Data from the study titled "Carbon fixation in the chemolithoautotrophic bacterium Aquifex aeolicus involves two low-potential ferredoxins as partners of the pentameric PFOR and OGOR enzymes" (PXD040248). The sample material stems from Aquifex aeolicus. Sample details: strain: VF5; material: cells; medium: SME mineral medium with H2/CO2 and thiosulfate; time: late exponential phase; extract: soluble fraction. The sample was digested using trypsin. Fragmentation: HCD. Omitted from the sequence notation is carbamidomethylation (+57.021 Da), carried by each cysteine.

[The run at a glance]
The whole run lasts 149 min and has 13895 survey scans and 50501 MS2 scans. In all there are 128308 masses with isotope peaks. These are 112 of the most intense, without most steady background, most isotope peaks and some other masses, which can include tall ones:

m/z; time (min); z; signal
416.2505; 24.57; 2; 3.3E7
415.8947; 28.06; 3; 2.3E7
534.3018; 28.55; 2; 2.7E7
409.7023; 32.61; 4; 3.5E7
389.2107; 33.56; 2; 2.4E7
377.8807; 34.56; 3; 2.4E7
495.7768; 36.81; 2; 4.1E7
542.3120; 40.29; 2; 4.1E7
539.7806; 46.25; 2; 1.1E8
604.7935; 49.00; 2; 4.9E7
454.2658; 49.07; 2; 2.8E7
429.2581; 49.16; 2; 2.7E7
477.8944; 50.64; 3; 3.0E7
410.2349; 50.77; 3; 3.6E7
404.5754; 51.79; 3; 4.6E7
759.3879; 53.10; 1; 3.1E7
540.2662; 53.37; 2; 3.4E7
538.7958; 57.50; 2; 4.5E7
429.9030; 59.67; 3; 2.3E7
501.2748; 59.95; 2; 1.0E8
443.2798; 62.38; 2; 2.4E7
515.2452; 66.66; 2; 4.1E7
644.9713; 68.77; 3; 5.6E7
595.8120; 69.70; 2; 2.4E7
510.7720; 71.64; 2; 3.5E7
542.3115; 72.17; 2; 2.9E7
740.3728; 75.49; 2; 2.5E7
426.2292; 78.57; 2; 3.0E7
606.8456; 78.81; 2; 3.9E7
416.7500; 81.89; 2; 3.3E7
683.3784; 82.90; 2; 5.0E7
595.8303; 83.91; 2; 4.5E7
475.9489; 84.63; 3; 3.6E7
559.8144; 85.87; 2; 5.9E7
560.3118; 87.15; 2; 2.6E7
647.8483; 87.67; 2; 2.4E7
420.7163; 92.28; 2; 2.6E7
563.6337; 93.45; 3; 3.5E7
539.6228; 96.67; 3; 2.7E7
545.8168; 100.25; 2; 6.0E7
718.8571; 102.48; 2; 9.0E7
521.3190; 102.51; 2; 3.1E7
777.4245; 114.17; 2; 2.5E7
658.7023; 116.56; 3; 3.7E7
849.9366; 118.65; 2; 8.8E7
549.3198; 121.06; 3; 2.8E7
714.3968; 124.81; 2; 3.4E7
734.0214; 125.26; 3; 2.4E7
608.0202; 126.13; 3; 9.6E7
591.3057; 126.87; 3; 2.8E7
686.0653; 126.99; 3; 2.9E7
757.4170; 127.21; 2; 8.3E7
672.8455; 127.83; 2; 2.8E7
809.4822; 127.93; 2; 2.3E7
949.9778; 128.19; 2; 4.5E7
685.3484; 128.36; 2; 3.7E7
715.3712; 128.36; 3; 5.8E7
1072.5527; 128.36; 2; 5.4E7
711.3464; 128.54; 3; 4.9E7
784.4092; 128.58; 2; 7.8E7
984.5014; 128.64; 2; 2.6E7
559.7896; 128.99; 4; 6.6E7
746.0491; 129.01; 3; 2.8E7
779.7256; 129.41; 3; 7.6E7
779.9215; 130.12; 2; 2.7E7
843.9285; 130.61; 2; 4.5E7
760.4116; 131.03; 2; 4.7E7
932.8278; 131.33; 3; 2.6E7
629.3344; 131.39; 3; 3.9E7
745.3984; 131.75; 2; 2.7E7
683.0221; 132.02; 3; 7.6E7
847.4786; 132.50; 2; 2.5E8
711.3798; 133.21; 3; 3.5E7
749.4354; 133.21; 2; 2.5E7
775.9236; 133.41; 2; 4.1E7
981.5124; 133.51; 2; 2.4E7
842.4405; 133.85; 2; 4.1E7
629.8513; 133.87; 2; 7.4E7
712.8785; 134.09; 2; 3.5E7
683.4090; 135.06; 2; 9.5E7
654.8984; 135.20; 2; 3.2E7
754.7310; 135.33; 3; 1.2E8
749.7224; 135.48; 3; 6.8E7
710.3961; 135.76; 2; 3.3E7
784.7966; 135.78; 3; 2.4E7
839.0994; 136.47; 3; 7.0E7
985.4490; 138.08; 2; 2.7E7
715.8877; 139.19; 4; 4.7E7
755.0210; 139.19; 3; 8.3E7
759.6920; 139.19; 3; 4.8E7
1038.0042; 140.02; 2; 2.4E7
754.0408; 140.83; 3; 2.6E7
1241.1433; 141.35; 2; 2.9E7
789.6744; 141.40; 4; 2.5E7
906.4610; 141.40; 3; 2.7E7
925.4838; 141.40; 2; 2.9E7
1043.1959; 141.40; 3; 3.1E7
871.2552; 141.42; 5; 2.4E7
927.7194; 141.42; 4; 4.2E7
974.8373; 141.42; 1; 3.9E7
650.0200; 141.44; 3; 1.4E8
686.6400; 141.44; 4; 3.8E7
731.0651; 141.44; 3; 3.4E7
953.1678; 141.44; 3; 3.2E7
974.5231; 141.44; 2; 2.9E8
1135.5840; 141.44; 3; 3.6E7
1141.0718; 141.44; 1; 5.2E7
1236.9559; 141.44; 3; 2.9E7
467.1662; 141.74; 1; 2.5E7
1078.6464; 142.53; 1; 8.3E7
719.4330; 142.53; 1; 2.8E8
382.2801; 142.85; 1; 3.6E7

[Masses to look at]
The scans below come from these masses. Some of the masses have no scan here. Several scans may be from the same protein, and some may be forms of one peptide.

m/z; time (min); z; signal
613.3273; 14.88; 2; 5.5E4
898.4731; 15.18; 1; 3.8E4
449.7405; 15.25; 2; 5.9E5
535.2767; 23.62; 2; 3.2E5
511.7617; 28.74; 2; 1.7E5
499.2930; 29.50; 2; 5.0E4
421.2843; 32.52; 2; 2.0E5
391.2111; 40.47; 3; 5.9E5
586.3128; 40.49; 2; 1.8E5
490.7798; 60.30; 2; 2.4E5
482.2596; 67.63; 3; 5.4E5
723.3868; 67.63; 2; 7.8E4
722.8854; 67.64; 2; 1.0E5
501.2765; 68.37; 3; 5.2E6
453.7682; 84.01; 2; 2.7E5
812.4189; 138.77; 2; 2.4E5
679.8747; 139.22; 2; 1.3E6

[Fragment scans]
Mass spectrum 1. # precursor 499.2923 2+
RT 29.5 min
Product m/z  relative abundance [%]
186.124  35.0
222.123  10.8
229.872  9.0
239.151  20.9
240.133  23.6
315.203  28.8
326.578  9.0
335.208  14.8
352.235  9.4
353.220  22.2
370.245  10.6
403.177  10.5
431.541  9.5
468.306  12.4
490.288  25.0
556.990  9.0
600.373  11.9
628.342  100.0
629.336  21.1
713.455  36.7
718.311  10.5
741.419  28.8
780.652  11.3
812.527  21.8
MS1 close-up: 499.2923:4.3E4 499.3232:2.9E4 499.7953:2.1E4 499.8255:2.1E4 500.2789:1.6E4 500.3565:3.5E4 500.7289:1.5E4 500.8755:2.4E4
Putative IDs:
1) QKLPENLR [0.90]
Marked peaks: b2-H2O 239.151, b2-NH3 240.133, b3-H2O 352.235, b3-NH3 353.220, b3 370.245, prec-H2O 2+ 490.288, y5 628.342, y6 741.419

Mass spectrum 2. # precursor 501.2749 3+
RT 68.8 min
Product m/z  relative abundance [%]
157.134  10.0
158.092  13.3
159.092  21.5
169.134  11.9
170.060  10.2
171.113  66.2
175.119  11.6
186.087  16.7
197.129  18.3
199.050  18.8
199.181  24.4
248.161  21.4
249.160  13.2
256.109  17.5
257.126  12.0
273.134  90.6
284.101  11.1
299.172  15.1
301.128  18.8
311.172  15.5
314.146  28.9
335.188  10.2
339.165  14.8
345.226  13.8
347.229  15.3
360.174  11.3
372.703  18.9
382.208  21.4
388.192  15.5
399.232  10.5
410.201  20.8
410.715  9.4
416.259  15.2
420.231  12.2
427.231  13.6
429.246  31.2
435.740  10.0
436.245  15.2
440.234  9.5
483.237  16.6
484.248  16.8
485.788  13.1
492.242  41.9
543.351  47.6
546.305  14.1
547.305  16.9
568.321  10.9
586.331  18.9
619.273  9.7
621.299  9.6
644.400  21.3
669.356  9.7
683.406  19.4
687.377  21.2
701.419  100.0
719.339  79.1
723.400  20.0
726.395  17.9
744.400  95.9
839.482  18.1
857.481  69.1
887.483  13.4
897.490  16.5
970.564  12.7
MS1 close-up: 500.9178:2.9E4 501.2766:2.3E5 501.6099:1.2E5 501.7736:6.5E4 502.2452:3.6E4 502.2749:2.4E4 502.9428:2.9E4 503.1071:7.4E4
Putative IDs: not identified

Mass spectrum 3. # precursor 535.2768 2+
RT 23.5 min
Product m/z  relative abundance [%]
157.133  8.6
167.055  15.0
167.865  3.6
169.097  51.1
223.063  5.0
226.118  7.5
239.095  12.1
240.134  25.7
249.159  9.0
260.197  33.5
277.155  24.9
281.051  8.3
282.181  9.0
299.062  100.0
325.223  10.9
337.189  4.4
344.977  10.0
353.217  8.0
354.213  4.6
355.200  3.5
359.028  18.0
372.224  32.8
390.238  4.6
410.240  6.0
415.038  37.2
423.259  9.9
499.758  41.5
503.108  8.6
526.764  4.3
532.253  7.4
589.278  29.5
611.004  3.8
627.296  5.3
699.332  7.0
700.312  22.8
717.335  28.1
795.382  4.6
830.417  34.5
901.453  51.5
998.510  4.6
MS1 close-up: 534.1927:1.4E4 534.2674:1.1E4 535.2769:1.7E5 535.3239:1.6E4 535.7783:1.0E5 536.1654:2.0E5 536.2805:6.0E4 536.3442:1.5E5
Putative IDs:
1) APALQGCPQK [0.99]
Marked peaks: b2 169.097, internal PQ 226.118, b3 240.134, internal PAL 282.181, a4 325.223, b4 353.217, y3-H2O 354.213, y3-NH3 355.200, y3 372.224, internal PALQ 410.240, y9 2+ 499.758, prec-NH3 2+ 526.764, y4 532.253, y5 589.278, internal PALQGC 627.296, y6-NH3 700.312, y6 717.335, b8 795.382, y7 830.417, y8 901.453, y9 998.510

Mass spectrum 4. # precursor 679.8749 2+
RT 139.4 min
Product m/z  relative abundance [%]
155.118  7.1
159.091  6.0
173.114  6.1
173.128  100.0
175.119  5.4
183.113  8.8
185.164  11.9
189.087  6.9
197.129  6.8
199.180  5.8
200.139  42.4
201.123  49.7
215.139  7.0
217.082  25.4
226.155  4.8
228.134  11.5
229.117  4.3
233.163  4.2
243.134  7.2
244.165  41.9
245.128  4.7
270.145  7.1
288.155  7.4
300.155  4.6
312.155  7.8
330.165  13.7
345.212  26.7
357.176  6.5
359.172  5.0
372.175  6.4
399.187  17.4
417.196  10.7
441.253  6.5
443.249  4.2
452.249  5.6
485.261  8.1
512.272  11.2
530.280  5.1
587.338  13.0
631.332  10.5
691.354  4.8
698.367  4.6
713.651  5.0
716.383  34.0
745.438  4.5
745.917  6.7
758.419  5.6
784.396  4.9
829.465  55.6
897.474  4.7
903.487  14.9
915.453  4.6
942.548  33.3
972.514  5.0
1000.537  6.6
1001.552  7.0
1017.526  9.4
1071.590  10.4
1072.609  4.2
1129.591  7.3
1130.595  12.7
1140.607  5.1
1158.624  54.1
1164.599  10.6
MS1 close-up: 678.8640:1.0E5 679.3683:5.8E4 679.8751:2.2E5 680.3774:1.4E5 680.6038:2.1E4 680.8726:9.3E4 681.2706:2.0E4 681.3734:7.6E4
Putative IDs:
1) SLSELLEELTPK [0.99]
Marked peaks: a2 173.128, b2-H2O 183.113, internal SE-CO 189.087, internal LT-H2O 197.129, b2 201.123, internal LT 215.139, internal SE 217.082, y2-H2O 226.155, internal EL 243.134, y2 244.165, b3-H2O 270.145, b3 288.155, internal LSE-H2O 312.155, internal LSE 330.165, y3 345.212, internal LEE 372.175, b4-H2O 399.187, b4 417.196, internal LSEL 443.249, internal ELLE 485.261, b5-H2O 512.272, b5 530.280, y5 587.338, y6-H2O 698.367, y6 716.383, y7 829.465, y8 942.548, y9 1071.590, y10-H2O 1140.607, y10 1158.624

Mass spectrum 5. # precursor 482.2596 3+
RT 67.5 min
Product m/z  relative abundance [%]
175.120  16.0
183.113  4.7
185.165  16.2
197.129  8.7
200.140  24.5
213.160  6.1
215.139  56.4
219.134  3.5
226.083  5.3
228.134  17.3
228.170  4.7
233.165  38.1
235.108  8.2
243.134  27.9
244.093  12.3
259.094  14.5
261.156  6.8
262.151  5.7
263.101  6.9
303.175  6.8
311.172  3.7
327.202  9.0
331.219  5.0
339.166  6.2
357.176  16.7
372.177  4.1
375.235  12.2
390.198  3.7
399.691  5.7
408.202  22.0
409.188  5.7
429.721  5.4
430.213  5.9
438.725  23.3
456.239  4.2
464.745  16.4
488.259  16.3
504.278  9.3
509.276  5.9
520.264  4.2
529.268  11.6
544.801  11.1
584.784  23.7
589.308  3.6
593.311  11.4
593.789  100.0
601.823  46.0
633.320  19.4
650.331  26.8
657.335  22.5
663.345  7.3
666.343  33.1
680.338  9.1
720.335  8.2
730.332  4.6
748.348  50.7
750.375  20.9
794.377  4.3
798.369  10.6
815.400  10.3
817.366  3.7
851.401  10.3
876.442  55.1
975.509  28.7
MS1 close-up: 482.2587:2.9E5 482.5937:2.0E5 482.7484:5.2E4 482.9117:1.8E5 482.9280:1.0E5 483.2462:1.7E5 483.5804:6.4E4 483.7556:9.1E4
Putative IDs:
1) LENLVKDEELSR [0.99]
Marked peaks: y1 175.120, internal LV-CO 185.165, internal NL-CO 200.140, internal LV 213.160, a2 215.139, internal EN-H2O 226.083, internal NL 228.134, internal VK 228.170, b2 243.134, internal EN 244.093, internal EE 259.094, y2 262.151, internal NLV 327.202, b3-H2O 339.166, b3 357.176, internal EEL 372.177, y3 375.235, y7-H2O 2+ 429.721, y7-NH3 2+ 430.213, y7 2+ 438.725, y8 2+ 488.259, y4 504.278, y9 2+ 544.801, y10-NH3 2+ 593.311, y10 2+ 601.823, y5 633.320, y11-H2O 2+ 657.335, y11 2+ 666.343, y6-H2O 730.332, y6 748.348, y7 876.442, y8 975.509

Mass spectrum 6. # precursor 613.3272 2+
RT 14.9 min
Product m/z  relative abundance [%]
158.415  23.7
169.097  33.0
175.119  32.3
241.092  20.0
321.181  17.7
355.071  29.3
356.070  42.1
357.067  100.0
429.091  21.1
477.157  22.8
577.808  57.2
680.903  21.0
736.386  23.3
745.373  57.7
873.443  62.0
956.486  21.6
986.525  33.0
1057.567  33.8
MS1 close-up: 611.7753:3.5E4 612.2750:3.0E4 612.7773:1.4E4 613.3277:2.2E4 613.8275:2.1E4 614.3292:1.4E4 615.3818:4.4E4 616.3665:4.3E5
Relative to scan 3, the neutral mass is about 156.10 Da heavier. The peaks in common include scan 3's b2. Shifted by that mass, divided by the ion's charge: that scan's y5 to 745.373 (y6 here), y6 to 873.443 (y7 here), y7 to 986.525 (y8 here), y8 to 1057.567 (y9 here), y9 2+ to 577.808 (y10 2+ here).
Putative IDs:
1) APALQGCPQKR [0.99]
Marked peaks: b2 169.097, y1 175.119, y10 2+ 577.808, y6 745.373, y7 873.443, y8 986.525, y9 1057.567

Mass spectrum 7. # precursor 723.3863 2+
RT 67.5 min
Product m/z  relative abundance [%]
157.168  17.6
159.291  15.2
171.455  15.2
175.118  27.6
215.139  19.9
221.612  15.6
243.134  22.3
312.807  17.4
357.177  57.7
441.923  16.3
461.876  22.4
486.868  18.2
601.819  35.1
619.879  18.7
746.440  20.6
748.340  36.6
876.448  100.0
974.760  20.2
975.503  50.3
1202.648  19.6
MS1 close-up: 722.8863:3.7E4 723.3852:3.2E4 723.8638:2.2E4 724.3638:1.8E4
Putative IDs:
1) LENLVKDEELSR as its M+1 isotope [0.99]
Marked peaks: y1 175.118, a2 215.139, b2 243.134, b3 357.177, y10 2+ 601.819, y6 748.340, y7 876.448, y8 975.503, y10 1202.648

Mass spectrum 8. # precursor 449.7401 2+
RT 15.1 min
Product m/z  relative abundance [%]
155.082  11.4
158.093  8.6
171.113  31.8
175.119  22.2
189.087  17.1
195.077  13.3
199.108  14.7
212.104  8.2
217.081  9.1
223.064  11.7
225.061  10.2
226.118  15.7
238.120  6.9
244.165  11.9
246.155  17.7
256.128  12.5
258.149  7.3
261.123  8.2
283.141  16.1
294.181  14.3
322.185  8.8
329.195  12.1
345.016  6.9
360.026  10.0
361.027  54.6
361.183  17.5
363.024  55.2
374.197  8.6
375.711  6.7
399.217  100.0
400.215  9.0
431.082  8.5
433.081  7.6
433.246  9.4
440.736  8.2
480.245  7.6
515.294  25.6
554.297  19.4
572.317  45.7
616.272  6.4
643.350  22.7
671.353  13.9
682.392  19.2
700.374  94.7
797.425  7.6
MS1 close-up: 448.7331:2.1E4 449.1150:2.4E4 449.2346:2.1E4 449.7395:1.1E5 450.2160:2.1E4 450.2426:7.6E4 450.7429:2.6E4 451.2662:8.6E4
Putative IDs:
1) TPGAGPGVSR [0.99]
Marked peaks: internal PG 155.082, y1-NH3 158.093, a2 171.113, y1 175.119, b2 199.108, internal GPG 212.104, internal PGA 226.118, b3-H2O 238.120, b3 256.128, y5 2+ 258.149, internal PGAG 283.141, y9 2+ 399.217, prec-H2O 2+ 440.736, y5 515.294, y6 572.317, y7 643.350, y8 700.374, y9 797.425

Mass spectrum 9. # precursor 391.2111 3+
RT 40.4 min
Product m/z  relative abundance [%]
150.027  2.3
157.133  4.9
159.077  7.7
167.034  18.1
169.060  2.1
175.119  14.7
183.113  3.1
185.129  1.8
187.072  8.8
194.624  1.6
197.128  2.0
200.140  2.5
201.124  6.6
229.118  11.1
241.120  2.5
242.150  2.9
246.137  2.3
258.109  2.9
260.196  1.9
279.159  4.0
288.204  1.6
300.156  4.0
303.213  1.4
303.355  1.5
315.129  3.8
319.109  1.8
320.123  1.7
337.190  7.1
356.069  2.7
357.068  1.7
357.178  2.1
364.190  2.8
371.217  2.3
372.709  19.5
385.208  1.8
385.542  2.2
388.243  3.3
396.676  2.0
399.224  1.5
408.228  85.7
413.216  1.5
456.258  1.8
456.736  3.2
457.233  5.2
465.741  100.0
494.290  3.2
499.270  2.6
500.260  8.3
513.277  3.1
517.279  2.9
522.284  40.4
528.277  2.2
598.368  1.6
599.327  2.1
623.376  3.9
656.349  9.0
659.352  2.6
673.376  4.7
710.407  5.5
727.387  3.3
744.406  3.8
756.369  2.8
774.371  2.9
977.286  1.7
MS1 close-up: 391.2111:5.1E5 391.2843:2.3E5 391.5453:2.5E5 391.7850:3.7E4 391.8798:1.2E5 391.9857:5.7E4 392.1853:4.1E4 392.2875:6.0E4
Putative IDs:
1) GALDAAGVEGRR [0.99]
Marked peaks: internal AL-CO 157.133, internal DA-CO 159.077, y1 175.119, internal AL 185.129, internal DA 187.072, y3 2+ 194.624, internal LD-CO 201.124, internal LD 229.118, b3 242.150, internal DAA 258.109, internal ALD 300.156, internal DAAG 315.129, y6 2+ 337.190, b4 357.178, y3-NH3 371.217, y7 2+ 372.709, prec-H2O 3+ 385.208, prec-H2O 3+ isotope 385.542, y3 388.243, y8-H2O 2+ 399.224, y8 2+ 408.228, y9-H2O 2+ 456.736, y9-NH3 2+ 457.233, y9 2+ 465.741, y4-H2O 499.270, y4-NH3 500.260, y10-H2O 2+ 513.277, y4 517.279, y10 2+ 522.284, y5-NH3 599.327, y6-NH3 656.349, y6 673.376, y7-NH3 727.387, y7 744.406

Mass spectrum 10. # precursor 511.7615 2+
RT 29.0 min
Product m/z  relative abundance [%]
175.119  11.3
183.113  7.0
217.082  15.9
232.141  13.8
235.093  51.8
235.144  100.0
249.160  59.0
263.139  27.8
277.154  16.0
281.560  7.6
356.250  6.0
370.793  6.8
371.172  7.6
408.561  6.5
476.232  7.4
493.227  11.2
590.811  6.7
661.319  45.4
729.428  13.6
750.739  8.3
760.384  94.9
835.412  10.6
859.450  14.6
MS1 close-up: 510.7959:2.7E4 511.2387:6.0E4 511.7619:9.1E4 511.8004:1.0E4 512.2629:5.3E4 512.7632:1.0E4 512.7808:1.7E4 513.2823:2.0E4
Putative IDs:
1) YVVGQEEAK [0.99]
Marked peaks: a2 235.144, b2 263.139, y4 476.232, y6 661.319, y7 760.384, y8 859.450

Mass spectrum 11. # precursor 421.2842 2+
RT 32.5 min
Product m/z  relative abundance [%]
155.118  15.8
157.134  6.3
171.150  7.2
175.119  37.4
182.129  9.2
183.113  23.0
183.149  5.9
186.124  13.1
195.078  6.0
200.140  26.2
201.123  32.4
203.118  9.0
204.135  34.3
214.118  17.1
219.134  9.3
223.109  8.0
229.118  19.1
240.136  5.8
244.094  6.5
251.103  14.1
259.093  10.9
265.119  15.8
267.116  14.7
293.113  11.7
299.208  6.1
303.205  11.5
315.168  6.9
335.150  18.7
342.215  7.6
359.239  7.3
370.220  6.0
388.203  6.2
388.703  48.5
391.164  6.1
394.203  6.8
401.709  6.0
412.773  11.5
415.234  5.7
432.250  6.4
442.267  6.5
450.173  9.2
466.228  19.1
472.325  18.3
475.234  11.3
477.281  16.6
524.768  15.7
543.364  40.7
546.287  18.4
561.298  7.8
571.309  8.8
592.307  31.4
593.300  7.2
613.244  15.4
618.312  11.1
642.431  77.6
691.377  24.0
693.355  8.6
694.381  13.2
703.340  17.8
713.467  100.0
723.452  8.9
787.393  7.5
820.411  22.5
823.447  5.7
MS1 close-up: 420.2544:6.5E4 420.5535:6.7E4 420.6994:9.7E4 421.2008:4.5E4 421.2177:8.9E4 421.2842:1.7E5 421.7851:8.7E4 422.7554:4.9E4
Putative IDs:
1) KAVAIALR [0.99]
Marked peaks: y1 175.119, b2-H2O 182.129, b2-NH3 183.113, b2 200.140, b3 299.208, y3-NH3 342.215, y3 359.239, prec-NH3 2+ 412.773, y4 472.325, y5 543.364, y6 642.431, y7 713.467

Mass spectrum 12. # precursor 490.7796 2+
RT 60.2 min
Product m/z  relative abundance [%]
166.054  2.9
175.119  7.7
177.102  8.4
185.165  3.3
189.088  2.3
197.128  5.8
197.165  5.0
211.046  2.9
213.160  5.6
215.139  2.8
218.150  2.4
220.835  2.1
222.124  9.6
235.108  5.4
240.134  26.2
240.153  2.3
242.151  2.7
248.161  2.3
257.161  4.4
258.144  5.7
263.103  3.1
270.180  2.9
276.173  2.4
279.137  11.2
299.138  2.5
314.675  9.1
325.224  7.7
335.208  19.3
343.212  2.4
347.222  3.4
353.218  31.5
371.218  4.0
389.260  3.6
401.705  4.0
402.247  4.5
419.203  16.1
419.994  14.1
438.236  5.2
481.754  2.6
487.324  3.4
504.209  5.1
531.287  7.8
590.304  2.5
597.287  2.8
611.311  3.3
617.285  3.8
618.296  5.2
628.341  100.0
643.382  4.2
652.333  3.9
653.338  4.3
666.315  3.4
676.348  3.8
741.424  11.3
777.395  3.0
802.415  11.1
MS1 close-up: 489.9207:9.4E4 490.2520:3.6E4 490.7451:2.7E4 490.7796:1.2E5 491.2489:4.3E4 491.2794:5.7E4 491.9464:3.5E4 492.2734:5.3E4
Relative to scan 1, the neutral mass is about 17.03 Da lighter. The peaks in common include that scan's y5 and y6. Moved by the same mass: scan 1's b3 to 353.218.
Putative IDs:
1) (pyro)-QKLPENLR [0.99]
Marked peaks: y1 175.119, b2-H2O 222.124, b2 240.134, y5 2+ 314.675, a3 325.224, b3-H2O 335.208, b3 353.218, y6 2+ 371.218, y3 402.247, y4 531.287, y5-NH3 611.311, y5 628.341, y6 741.424

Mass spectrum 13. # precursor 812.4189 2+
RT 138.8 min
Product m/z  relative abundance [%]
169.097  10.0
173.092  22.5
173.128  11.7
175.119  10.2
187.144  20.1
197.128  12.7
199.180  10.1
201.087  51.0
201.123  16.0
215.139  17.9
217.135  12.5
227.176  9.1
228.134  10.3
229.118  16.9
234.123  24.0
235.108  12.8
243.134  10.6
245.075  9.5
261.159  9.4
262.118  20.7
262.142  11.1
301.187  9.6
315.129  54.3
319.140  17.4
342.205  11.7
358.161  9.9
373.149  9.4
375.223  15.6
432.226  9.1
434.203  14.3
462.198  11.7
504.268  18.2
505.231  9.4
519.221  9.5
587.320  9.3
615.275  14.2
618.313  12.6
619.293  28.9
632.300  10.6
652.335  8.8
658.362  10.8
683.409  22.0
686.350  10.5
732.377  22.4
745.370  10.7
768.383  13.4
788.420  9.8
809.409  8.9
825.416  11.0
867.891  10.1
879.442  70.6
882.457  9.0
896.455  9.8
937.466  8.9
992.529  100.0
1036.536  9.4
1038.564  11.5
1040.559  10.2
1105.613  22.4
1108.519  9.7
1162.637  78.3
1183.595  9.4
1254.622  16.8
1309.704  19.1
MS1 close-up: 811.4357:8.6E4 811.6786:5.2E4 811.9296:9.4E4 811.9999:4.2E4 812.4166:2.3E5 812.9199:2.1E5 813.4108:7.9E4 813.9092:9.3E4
Putative IDs:
1) AENFGIIFIDEIDK [0.99]
Marked peaks: a2 173.092, internal II-CO 199.180, b2 201.087, internal ID-CO 201.123, internal EI-CO 215.139, internal II 227.176, internal ID 229.118, internal NF-CO 234.123, internal EI 243.134, internal DE 245.075, internal IF 261.159, internal NF 262.118, y2 262.142, b3 315.129, internal NFG 319.140, internal IDE 358.161, y3 375.223, internal NFGI 432.226, a4 434.203, b4 462.198, y4 504.268, internal FIDE 505.231, b5 519.221, b6-NH3 615.275, y5 619.293, b6 632.300, y6 732.377, y13-NH3 2+ 768.383, y7 879.442, y8 992.529, y9 1105.613, y10 1162.637, y11 1309.704

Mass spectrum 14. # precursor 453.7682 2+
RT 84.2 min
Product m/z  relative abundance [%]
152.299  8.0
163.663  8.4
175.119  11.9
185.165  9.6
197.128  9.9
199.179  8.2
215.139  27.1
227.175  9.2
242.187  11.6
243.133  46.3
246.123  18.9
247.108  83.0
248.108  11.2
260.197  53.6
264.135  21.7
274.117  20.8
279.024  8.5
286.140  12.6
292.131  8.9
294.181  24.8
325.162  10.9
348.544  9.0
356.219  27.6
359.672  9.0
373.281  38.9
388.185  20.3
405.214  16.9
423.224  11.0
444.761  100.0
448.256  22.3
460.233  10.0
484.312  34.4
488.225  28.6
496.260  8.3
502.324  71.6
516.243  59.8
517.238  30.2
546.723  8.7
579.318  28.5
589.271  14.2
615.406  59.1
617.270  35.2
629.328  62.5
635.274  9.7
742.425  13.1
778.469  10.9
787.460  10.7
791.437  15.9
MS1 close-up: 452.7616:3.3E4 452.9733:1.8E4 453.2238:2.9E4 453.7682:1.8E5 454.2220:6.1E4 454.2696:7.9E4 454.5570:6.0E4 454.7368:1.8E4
Putative IDs:
1) QYIELLK [0.99]
Marked peaks: internal LL-CO 199.179, internal IE-CO 215.139, internal LL 227.175, y2-H2O 242.187, internal IE 243.133, y2 260.197, a2 264.135, b2-H2O 274.117, b2 292.131, internal IEL 356.219, y3 373.281, b3-NH3 388.185, b3 405.214, prec-H2O 2+ 444.761, y4-H2O 484.312, y4 502.324, b4-H2O 516.243, y5 615.406, b5-H2O 629.328, y6 778.469

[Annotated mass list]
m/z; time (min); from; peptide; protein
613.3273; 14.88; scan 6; APALQGCPQKR; rpsL1
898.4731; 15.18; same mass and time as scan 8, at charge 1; TPGAGPGVSR; hslU
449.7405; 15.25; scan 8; TPGAGPGVSR; hslU
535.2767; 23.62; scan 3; APALQGCPQK; rpsL1
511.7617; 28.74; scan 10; YVVGQEEAK; hslU
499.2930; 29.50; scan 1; QKLPENLR; hslU
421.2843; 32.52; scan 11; KAVAIALR; hslU
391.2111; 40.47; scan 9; GALDAAGVEGRR; rpsL1
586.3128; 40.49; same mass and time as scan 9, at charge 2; GALDAAGVEGRR; rpsL1
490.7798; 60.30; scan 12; (pyro)-QKLPENLR; hslU
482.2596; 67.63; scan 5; LENLVKDEELSR; hslU
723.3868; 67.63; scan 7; LENLVKDEELSR as its M+1 isotope; hslU
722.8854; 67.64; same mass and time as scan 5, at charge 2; LENLVKDEELSR; hslU
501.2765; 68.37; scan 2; unknown; -
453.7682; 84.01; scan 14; QYIELLK; hslU
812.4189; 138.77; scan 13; AENFGIIFIDEIDK; hslU
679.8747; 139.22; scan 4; SLSELLEELTPK; hslU

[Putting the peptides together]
- Scans 1, 4, 5, 7, 8, 10, 11, 12, 13 and 14: 8 peptides of ATP-dependent protease ATPase subunit HslU (hslU, O66574). These scans cover residues 5-16, 25-41, 47-54, 254-267, 272-281, 361-367 and 436-447 of its 450 residues.
- Scans 3, 6 and 9: 3 peptides of Small ribosomal subunit protein uS12 (rpsL1, O70089). These scans cover residues 21-31 and 100-111 of its 128 residues.